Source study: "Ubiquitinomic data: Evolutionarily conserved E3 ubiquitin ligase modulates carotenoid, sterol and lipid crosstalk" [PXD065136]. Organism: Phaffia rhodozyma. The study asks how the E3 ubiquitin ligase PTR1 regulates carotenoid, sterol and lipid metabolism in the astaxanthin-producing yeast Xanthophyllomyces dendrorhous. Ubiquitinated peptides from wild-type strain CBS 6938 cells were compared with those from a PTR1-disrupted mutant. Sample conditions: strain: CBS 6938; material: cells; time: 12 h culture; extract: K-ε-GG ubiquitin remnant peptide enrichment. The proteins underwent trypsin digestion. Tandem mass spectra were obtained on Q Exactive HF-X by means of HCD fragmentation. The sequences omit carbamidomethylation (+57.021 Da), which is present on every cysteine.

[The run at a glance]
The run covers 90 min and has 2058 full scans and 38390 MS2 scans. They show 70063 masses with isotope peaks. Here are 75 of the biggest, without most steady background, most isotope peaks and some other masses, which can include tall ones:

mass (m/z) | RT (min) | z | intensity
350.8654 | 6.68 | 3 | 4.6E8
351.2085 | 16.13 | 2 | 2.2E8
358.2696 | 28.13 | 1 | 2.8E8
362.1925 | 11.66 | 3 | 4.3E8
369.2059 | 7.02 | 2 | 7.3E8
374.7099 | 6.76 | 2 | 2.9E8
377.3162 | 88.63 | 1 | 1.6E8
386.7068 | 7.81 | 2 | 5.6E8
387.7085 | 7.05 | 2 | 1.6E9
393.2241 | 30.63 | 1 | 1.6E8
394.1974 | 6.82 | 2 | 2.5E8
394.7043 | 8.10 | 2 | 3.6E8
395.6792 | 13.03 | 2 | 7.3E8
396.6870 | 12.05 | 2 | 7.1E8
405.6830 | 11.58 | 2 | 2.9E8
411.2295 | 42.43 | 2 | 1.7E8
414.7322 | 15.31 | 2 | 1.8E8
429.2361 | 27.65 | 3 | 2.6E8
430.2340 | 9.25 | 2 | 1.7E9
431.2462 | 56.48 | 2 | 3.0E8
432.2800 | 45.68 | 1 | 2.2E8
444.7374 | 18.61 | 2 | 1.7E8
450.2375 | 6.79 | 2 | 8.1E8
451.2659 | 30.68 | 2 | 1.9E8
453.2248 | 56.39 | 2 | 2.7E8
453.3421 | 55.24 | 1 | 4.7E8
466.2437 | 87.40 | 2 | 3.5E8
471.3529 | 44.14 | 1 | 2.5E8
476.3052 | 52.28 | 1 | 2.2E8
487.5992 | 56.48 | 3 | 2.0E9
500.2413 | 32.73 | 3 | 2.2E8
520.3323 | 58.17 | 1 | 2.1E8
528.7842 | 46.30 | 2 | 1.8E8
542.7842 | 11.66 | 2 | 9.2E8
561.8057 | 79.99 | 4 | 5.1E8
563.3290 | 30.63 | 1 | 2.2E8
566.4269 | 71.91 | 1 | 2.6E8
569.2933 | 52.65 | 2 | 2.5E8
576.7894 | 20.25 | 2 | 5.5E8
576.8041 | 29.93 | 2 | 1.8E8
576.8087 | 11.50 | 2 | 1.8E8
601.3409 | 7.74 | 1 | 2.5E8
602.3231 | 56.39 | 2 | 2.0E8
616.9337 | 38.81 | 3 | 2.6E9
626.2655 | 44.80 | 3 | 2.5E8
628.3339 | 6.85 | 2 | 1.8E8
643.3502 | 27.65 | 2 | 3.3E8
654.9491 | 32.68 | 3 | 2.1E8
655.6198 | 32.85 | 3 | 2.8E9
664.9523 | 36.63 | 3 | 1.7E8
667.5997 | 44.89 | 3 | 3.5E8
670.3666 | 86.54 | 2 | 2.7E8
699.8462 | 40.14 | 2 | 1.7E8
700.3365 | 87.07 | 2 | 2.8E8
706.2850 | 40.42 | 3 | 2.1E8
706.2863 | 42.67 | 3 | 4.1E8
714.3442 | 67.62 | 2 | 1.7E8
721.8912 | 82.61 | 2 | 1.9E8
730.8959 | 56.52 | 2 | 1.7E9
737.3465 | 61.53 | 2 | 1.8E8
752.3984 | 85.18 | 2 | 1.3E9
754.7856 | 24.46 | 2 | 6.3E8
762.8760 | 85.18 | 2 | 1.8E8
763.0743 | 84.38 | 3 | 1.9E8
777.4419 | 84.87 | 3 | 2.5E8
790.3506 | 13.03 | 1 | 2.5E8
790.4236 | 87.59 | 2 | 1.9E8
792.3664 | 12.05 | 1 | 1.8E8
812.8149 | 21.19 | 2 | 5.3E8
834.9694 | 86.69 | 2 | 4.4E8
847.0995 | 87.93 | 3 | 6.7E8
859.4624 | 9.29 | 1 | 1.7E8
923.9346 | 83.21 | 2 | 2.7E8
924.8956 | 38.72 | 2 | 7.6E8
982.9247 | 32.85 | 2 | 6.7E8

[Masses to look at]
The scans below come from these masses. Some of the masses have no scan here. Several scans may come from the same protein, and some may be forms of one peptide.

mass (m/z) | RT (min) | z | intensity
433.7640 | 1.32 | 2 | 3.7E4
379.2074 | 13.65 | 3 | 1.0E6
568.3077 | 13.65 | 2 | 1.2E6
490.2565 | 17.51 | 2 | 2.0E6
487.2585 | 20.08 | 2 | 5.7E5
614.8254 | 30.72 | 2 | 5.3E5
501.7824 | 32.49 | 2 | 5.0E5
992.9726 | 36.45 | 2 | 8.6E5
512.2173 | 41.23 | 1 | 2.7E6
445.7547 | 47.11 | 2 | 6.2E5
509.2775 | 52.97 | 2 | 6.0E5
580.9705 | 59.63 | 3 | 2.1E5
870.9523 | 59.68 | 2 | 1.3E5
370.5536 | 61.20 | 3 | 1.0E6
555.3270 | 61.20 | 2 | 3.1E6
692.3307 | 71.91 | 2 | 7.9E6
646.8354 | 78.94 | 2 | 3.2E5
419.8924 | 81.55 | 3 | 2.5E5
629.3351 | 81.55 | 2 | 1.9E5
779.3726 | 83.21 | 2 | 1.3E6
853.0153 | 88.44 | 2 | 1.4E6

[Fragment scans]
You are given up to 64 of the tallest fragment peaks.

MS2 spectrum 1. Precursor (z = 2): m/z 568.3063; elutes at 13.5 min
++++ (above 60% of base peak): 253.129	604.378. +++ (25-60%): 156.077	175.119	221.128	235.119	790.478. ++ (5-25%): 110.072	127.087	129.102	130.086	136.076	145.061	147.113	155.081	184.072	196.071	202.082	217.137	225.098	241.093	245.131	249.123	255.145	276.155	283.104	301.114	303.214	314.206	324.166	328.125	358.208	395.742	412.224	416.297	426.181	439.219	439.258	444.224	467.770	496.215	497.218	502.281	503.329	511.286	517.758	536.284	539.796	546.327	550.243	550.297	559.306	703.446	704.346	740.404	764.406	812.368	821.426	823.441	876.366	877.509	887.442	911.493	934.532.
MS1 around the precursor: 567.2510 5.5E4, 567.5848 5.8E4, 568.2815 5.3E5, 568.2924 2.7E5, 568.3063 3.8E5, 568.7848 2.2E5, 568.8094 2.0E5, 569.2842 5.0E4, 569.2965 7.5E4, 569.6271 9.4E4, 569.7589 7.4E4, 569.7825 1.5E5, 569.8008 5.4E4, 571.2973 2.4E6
Peak annotations: 175.12 is y1, 303.21 is y2, 416.30 is y3, 503.33 is y4, 604.38 is y5, 703.45 is y6, 790.48 is y7, 395.74 is y7 2+, 877.51 is y8, 439.26 is y8 2+, 934.53 is y9, 467.77 is y9 2+, 511.29 is y10 2+, 539.80 is y11 2+, 202.08 is b3, 502.28 is y10-H2O 2+, 184.07 is b3-H2O, 241.09 is b4-H2O, 328.13 is b5-H2O, 559.31 is precursor-H2O 2+
Leading candidate: GGSGSSVTSLKR
Probability correct: 0.99

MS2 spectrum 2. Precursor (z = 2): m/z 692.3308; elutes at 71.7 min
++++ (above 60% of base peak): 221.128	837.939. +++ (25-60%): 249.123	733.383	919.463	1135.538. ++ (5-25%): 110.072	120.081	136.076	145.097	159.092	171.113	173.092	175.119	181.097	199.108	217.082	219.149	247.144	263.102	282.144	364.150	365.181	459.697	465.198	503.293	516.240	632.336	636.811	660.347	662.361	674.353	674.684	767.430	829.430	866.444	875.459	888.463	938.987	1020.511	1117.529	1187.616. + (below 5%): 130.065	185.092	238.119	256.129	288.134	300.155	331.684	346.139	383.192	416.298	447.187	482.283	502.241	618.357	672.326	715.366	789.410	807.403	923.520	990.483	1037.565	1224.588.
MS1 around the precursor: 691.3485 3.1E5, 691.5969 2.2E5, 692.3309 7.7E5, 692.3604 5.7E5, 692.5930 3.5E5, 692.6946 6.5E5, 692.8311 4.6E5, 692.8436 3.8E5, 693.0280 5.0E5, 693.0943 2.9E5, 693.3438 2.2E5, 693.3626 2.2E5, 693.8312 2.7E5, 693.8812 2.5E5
Peak annotations: 175.12 is y1, 503.29 is y4, 632.34 is y5, 733.38 is y6, 919.46 is y7, 1020.51 is y8, 1135.54 is y9, 249.12 is b2, 364.15 is b3, 465.20 is b4, 715.37 is y6-H2O, 502.24 is y8-NH3 2+, 1117.53 is y9-H2O, 346.14 is b3-H2O, 447.19 is b4-H2O, 221.13 is a2, 217.08 is internal-DT, 263.10 is internal-FD, 288.13 is internal-TW, 120.08 is imm. F, 159.09 is imm. W
Leading candidate: TFDTWTESQLR
Probability correct: 0.99
Likely also present: TAVPASIHCDHLIQAYDGAESDLKR/4 at m/z 692.59, with 173.09 is b2, 416.30 is y3, 618.36 is y5, 875.46 is y8, 990.48 is y9, 1224.59 is y11

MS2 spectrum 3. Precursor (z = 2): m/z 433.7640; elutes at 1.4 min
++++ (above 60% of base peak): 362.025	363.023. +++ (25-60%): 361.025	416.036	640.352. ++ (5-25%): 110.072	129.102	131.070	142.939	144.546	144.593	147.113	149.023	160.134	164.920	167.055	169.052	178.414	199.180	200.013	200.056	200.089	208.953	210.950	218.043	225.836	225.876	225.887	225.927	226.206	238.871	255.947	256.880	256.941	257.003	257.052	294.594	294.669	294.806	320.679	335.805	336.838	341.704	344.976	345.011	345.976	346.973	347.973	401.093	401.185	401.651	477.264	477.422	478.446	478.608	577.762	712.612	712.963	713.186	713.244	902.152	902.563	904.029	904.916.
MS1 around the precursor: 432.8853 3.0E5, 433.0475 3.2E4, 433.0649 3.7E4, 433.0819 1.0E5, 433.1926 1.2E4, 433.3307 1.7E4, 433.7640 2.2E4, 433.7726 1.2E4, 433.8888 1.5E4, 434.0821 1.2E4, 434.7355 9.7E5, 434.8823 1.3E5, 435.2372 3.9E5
Peak annotations: no assignments
Leading candidate: no reliable match

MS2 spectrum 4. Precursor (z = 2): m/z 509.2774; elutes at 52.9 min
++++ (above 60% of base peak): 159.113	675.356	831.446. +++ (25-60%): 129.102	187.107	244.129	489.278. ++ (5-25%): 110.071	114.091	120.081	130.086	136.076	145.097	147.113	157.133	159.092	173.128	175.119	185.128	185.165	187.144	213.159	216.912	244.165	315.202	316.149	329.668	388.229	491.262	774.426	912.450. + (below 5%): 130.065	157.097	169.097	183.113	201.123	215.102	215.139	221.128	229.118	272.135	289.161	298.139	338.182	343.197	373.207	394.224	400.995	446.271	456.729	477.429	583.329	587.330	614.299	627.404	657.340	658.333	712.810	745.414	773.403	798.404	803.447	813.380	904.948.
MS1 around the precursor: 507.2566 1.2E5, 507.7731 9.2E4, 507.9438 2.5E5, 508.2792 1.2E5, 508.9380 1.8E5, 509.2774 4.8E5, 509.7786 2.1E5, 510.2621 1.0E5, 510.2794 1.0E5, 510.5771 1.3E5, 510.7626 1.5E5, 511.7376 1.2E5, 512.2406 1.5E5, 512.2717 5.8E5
Peak annotations: 175.12 is y1, 289.16 is y2, 388.23 is y3, 489.28 is y4, 675.36 is y5, 338.18 is y5 2+, 774.43 is y6, 831.45 is y7, 187.11 is b2, 244.13 is b3, 343.20 is b4, 272.14 is y2-NH3, 657.34 is y5-H2O, 658.33 is y5-NH3, 329.67 is y5-NH3 2+, 169.10 is b2-H2O, 159.11 is a2, 315.20 is a4, 129.10 is internal-VG-CO, 157.10 is internal-VG, 173.13 is internal-TV-CO, 183.11 is internal-TV-H2O, 201.12 is internal-TV, 159.09 is imm. W
Leading candidate: SVGVWTVNR
Probability correct: 0.99

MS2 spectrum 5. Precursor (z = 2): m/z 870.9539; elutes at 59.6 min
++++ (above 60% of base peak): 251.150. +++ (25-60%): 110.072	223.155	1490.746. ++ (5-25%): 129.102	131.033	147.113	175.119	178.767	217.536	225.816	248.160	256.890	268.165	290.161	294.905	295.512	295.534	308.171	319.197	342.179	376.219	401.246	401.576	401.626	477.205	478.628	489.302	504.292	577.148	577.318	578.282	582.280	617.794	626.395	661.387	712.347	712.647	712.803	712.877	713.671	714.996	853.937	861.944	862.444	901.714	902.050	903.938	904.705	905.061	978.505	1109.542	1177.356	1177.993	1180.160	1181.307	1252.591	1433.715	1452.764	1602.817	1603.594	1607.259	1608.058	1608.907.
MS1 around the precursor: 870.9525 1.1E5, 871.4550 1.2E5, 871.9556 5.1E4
Peak annotations: 147.11 is y1, 248.16 is y2, 319.20 is y3, 376.22 is y4, 489.30 is y5, 661.39 is y7, 978.51 is y10, 1109.54 is y11, 1433.72 is y14, 1490.75 is y15, 251.15 is b2, 308.17 is b3, 504.29 is b5, 1252.59 is b12, 129.10 is y1-H2O, 290.16 is b3-H2O, 582.28 is b11-H2O 2+, 617.79 is b12-H2O 2+, 223.16 is a2, 861.94 is precursor-H2O 2+, 862.44 is precursor-NH3 2+, 268.17 is internal-LGP, 110.07 is imm. H
Leading candidate: HLGPVQMTTDTALGATK
Probability correct: 0.99

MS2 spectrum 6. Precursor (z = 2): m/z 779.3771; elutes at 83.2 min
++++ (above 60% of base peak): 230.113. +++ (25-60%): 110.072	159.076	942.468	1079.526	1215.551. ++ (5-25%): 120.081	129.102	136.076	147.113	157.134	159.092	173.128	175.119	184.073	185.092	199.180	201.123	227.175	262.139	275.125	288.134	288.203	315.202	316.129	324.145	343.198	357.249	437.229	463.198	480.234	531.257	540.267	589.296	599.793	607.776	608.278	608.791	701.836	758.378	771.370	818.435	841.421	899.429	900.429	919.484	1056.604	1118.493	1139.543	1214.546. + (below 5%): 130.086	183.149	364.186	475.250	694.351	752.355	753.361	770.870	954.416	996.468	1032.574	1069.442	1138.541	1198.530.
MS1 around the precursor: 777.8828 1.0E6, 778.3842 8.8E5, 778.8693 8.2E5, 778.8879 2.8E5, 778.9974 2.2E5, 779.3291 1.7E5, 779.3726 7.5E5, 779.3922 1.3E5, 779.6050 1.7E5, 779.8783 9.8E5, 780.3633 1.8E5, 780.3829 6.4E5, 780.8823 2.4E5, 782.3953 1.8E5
Peak annotations: no assignments
Leading candidate: not identified

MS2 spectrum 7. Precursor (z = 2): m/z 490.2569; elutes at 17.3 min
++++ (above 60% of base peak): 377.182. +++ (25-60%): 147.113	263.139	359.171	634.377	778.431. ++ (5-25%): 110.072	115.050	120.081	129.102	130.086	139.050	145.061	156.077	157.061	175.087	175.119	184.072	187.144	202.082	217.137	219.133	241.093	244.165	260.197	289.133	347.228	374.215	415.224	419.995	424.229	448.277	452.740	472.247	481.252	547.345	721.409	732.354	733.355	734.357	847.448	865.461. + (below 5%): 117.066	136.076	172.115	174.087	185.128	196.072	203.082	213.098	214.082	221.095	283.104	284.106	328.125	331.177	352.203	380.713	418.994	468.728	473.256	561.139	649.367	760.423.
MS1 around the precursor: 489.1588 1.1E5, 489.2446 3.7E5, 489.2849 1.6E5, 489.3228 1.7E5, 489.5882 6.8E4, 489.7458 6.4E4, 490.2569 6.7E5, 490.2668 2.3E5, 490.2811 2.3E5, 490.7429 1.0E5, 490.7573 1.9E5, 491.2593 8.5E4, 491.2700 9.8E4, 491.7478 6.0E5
Compared with scan 1, the neutral mass is about 156.10 Da lighter. Recurring here: that scan's b3. Moved by the same mass: scan 1's y2 to 147.11 (y1 here), y3 to 260.20 (y2 here), y4 to 347.23 (y3 here), y5 to 448.28 (y4 here), y6 to 547.35 (y5 here).
Peak annotations: 147.11 is y1, 260.20 is y2, 347.23 is y3, 448.28 is y4, 547.35 is y5, 634.38 is y6, 721.41 is y7, 778.43 is y8, 865.46 is y9, 115.05 is b2, 202.08 is b3, 129.10 is y1-H2O, 130.09 is y1-NH3, 352.20 is y7-H2O 2+, 760.42 is y8-H2O, 380.71 is y8-H2O 2+, 847.45 is y9-H2O, 424.23 is y9-H2O 2+, 452.74 is y10-H2O 2+, 184.07 is b3-H2O, 241.09 is b4-H2O, 328.13 is b5-H2O, 174.09 is a3, 481.25 is precursor-H2O 2+
Leading candidate: GGSGSSVTSLK
Probability correct: 0.99

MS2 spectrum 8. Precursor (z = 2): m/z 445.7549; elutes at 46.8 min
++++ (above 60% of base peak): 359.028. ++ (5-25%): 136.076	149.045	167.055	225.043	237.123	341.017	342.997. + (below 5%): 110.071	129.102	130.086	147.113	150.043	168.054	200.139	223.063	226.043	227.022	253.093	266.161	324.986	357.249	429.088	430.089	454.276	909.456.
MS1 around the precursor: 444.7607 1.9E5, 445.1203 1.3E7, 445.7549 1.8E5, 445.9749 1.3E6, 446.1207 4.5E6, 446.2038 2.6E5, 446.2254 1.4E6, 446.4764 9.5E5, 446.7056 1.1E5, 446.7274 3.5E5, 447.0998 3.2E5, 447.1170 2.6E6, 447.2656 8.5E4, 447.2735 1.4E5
Peak annotations: 147.11 is y1, 357.25 is y3, 129.10 is y1-H2O, 130.09 is y1-NH3
Leading candidate: TSIMTPLK
Probability correct: 0.90

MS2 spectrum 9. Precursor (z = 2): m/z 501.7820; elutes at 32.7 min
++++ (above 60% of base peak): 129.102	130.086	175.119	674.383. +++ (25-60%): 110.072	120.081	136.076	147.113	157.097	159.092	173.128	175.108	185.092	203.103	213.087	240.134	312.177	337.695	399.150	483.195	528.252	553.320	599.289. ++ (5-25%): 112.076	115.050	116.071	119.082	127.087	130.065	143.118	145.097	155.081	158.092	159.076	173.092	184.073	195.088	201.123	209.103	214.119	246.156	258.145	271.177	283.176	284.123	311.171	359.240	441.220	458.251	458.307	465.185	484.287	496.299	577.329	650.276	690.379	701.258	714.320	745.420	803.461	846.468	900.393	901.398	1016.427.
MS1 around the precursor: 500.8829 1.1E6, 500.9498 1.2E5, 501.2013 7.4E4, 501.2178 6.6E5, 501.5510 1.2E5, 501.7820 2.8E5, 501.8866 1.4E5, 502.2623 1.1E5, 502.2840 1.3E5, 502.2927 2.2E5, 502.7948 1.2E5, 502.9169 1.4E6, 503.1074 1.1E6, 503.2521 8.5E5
Peak annotations: 175.12 is y1, 577.33 is y5, 674.38 is y6, 337.70 is y6 2+, 745.42 is y7, 846.47 is y8, 157.10 is b2, 258.15 is b3, 158.09 is y1-NH3, 240.13 is b3-H2O, 311.17 is b4-H2O, 129.10 is a2
Leading candidate: GVTAPSTLTR
Probability correct: 0.99

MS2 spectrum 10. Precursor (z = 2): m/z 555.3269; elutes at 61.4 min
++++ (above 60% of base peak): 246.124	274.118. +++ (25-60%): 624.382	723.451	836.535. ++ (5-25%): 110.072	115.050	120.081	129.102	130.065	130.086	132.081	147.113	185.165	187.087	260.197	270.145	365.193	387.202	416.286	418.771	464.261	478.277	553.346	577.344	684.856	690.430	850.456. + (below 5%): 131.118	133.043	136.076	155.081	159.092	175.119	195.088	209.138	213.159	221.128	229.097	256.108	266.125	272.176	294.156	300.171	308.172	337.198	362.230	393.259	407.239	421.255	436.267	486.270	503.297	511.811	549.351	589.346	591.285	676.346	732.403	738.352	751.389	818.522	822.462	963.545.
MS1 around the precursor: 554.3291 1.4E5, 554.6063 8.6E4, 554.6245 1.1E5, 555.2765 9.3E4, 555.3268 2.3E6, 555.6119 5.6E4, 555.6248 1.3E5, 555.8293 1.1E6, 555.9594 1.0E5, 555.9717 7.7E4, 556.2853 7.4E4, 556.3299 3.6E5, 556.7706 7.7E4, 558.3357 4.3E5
Peak annotations: 147.11 is y1, 260.20 is y2, 416.29 is y4, 553.35 is y5, 624.38 is y6, 723.45 is y7, 362.23 is y7 2+, 836.54 is y8, 418.77 is y8 2+, 511.81 is y9 2+, 274.12 is b2, 387.20 is b3, 486.27 is b4, 751.39 is b7, 850.46 is b8, 963.55 is b9, 129.10 is y1-H2O, 130.09 is y1-NH3, 503.30 is y9-NH3 2+, 256.11 is b2-H2O, 246.12 is a2, 822.46 is a8, 185.17 is internal-LV-CO, 195.09 is internal-HG, 213.16 is internal-LV, 266.13 is internal-AHG, 272.18 is internal-WL-CO, 294.16 is internal-HGV, 300.17 is internal-WL, 308.17 is internal-VAH, 365.19 is internal-VAHG, 407.24 is internal-HGVI, 421.26 is internal-LVAH, 110.07 is imm. H, 159.09 is imm. W
Leading candidate: SWLVAHGVIK
Probability correct: 0.99

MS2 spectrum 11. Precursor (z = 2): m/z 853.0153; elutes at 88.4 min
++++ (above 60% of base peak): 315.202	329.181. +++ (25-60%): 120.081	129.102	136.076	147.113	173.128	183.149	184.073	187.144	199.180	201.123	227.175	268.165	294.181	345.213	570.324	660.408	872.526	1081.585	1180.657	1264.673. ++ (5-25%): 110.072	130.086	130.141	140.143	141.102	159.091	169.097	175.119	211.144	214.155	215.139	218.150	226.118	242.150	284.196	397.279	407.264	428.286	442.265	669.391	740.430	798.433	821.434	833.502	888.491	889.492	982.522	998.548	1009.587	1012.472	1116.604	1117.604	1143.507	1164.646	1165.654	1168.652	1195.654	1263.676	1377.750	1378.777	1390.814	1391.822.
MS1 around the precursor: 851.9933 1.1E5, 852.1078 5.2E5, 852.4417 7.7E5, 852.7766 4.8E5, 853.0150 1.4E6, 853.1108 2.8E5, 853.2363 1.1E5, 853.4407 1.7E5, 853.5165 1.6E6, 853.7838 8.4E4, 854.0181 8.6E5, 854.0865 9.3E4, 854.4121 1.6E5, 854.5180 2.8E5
Peak annotations: 147.11 is y1, 218.15 is y2, 315.20 is y3, 428.29 is y4, 872.53 is y8, 1009.59 is y9, 1195.65 is y10, 227.18 is b2, 397.28 is b4, 833.50 is b7, 1164.65 is b10, 1390.81 is b12, 129.10 is y1-H2O, 130.09 is y1-NH3, 201.12 is y2-NH3, 199.18 is a2, 284.20 is internal-ILG, 110.07 is imm. H, 120.08 is imm. F, 159.09 is imm. W, 1165.65 is b10 isotope, 1391.82 is b12 isotope
Leading candidate: LILGLWHPSFILPAK
Probability correct: 0.98

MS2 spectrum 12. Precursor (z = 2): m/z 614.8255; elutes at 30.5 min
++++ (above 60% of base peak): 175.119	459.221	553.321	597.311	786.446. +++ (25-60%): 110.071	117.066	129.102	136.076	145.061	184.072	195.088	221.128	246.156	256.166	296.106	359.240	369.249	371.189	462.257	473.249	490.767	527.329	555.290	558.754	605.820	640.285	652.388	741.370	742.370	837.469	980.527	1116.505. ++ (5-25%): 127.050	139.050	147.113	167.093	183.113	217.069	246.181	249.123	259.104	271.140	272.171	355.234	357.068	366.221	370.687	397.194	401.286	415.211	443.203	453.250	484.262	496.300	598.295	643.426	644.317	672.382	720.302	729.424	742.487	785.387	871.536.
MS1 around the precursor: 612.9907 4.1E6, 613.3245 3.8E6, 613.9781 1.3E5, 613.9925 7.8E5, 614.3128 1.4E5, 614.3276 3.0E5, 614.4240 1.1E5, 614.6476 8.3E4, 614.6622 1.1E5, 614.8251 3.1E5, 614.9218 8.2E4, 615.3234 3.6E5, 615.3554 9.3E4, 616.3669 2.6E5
Peak annotations: 175.12 is y1, 359.24 is y3, 527.33 is y5, 729.42 is y7, 786.45 is y8, 462.26 is y9 2+, 980.53 is y10, 490.77 is y10 2+, 249.12 is b2, 443.20 is b4, 453.25 is y9-H2O 2+, 555.29 is y11-H2O 2+, 221.13 is a2, 415.21 is a4, 605.82 is precursor-H2O 2+, 256.17 is internal-AAI, 110.07 is imm. H
Leading candidate: TFGHGTTPAAIR
Probability correct: 0.99

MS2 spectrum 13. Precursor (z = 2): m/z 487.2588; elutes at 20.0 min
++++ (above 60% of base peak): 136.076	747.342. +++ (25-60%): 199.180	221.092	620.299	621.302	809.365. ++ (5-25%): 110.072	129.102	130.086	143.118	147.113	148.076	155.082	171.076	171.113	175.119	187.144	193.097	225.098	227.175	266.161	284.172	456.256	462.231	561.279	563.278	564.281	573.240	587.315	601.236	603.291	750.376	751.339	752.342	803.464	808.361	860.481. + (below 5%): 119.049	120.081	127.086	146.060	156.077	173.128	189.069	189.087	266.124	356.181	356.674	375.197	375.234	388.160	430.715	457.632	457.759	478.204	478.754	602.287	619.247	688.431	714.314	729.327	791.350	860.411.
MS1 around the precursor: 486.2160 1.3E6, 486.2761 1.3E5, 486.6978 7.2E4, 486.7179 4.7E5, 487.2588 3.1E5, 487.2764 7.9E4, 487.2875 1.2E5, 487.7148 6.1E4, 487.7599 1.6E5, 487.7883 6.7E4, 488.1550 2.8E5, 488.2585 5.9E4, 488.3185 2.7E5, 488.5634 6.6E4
Peak annotations: 147.11 is y1, 284.17 is y2, 561.28 is y4, 747.34 is y6, 430.72 is y7 2+, 227.18 is b2, 129.10 is y1-H2O, 130.09 is y1-NH3, 266.16 is y2-H2O, 729.33 is y6-H2O, 199.18 is a2, 110.07 is imm. H, 136.08 is imm. Y
Leading candidate: LIGENYHK
Probability correct: 0.99
Likely also present: YGMGTSAER/2 at m/z 486.22, with 175.12 is y1, 221.09 is b2, 375.20 is y3, 462.23 is y4, 563.28 is y5, 620.30 is y6, 751.34 is y7, 808.36 is y8

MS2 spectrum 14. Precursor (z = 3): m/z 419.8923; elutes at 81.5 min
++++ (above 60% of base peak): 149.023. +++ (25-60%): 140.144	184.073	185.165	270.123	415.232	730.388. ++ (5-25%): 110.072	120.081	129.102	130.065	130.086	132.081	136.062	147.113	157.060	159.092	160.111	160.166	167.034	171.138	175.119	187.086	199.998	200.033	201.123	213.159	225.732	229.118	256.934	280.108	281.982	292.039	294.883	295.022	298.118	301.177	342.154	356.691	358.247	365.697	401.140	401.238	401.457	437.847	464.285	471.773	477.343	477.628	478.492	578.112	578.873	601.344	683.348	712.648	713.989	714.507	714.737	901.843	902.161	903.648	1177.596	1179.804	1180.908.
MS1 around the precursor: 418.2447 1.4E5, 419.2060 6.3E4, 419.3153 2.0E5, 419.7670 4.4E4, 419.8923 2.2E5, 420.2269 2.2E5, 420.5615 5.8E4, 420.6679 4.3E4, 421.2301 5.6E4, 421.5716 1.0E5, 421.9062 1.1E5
Peak annotations: 147.11 is y1, 464.29 is y4, 601.34 is y5, 301.18 is y5 2+, 730.39 is y6, 365.70 is y6 2+, 415.23 is y7 2+, 471.77 is y8 2+, 129.10 is y1-H2O, 130.09 is y1-NH3, 356.69 is y6-H2O 2+, 298.12 is b2-H2O, 342.15 is internal-HGF, 110.07 is imm. H, 120.08 is imm. F, 159.09 is imm. W
Leading candidate: EWLVEHGFLK
Probability correct: 0.99

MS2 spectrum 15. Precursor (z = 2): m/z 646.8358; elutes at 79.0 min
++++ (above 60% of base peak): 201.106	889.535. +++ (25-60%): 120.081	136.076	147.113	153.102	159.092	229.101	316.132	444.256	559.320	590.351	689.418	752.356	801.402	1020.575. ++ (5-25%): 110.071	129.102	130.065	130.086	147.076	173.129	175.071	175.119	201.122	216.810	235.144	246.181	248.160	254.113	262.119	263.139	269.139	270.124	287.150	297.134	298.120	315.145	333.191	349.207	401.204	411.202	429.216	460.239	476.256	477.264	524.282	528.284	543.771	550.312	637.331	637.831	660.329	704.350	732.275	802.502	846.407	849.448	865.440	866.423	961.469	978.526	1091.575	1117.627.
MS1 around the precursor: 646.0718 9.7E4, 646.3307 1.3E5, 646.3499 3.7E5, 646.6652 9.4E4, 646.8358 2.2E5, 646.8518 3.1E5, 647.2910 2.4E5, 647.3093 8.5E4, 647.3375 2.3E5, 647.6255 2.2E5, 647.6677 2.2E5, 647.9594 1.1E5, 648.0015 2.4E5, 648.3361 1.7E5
Peak annotations: 147.11 is y1, 246.18 is y2, 637.33 is y5, 752.36 is y6, 865.44 is y7, 978.53 is y8, 315.15 is b2, 129.10 is y1-H2O, 130.09 is y1-NH3, 297.13 is b2-H2O, 298.12 is b2-NH3, 411.20 is b3-NH3, 524.28 is b4-NH3, 866.42 is b7-H2O, 287.15 is a2, 637.83 is precursor-H2O 2+, 528.28 is internal-WLID, 136.08 is imm. Y, 159.09 is imm. W
Leading candidate: QWLIDNNYVK
Probability correct: 0.99
Likely also present: SSPMSLVLQTTK/2 at m/z 646.35, with 175.07 is b2, 248.16 is y2, 349.21 is y3, 477.26 is y4, 590.35 is y5, 689.42 is y6, 802.50 is y7, 889.54 is y8, 1020.58 is y9, 1117.63 is y10

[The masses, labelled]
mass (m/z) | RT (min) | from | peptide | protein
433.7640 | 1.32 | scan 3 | not assigned | -
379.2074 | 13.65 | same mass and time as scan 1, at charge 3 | GGSGSSVTSLKR | DNA replication checkpoint mediator, MRC1 domain (A0A0F7SM66)
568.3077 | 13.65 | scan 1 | GGSGSSVTSLKR | DNA replication checkpoint mediator, MRC1 domain (A0A0F7SM66)
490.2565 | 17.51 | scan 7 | GGSGSSVTSLK | DNA replication checkpoint mediator, MRC1 domain (A0A0F7SM66)
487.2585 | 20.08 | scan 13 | LIGENYHK | Stress-responsive protein Ish1 (A0A0F7SJV2)
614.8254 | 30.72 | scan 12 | TFGHGTTPAAIR | DNA replication checkpoint mediator, MRC1 domain (A0A0F7SM66)
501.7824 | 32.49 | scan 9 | GVTAPSTLTR | Stress-responsive protein Ish1 (A0A0F7SJV2)
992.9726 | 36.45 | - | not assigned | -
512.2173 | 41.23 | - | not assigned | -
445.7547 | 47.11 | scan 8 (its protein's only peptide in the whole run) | TSIMTPLK | FOG: WD40 repeat (A0A0F7STE2) (rests on one peptide)
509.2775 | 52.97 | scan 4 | SVGVWTVNR | Glycerophosphoryl diester phosphodiesterase (A0A0F7SHW6)
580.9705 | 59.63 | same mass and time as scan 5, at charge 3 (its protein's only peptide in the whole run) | HLGPVQMTTDTALGATK | SAM-dependent RNA methyltransferase, predicted (A0A0F7SKH7) (rests on one peptide)
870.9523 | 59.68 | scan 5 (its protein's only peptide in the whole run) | HLGPVQMTTDTALGATK | SAM-dependent RNA methyltransferase, predicted (A0A0F7SKH7) (rests on one peptide)
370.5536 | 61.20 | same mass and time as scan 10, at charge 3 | SWLVAHGVIK | Stress-responsive protein Ish1 (A0A0F7SJV2)
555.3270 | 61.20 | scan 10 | SWLVAHGVIK | Stress-responsive protein Ish1 (A0A0F7SJV2)
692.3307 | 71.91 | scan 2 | TFDTWTESQLR | Stress-responsive protein Ish1 (A0A0F7SJV2)
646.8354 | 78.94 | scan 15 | QWLIDNNYVK | Stress-responsive protein Ish1 (A0A0F7SJV2)
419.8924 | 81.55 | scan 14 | EWLVEHGFLK | Stress-responsive protein Ish1 (A0A0F7SJV2)
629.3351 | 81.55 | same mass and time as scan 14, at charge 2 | EWLVEHGFLK | Stress-responsive protein Ish1 (A0A0F7SJV2)
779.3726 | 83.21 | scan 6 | not assigned | -
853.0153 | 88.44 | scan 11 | LILGLWHPSFILPAK | Glycerophosphoryl diester phosphodiesterase (A0A0F7SHW6)

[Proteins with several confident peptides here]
- Scans 1, 7 and 12: 3 peptides of DNA replication checkpoint mediator, MRC1 domain (A0A0F7SM66, Phaffia rhodozyma). These scans cover residues 676-687 and 1591-1602 of its 1643 residues.
- Scans 2, 9, 10, 13, 14 and 15: 6 peptides of Stress-responsive protein Ish1 (A0A0F7SJV2, Phaffia rhodozyma). These scans cover residues 47-56, 92-102, 323-332, 368-377, 390-397 and 413-422 of its 668 residues.
- Scans 4 and 11: 2 peptides of Glycerophosphoryl diester phosphodiesterase (A0A0F7SHW6, Phaffia rhodozyma). These scans cover residues 144-158 and 212-220 of its 303 residues.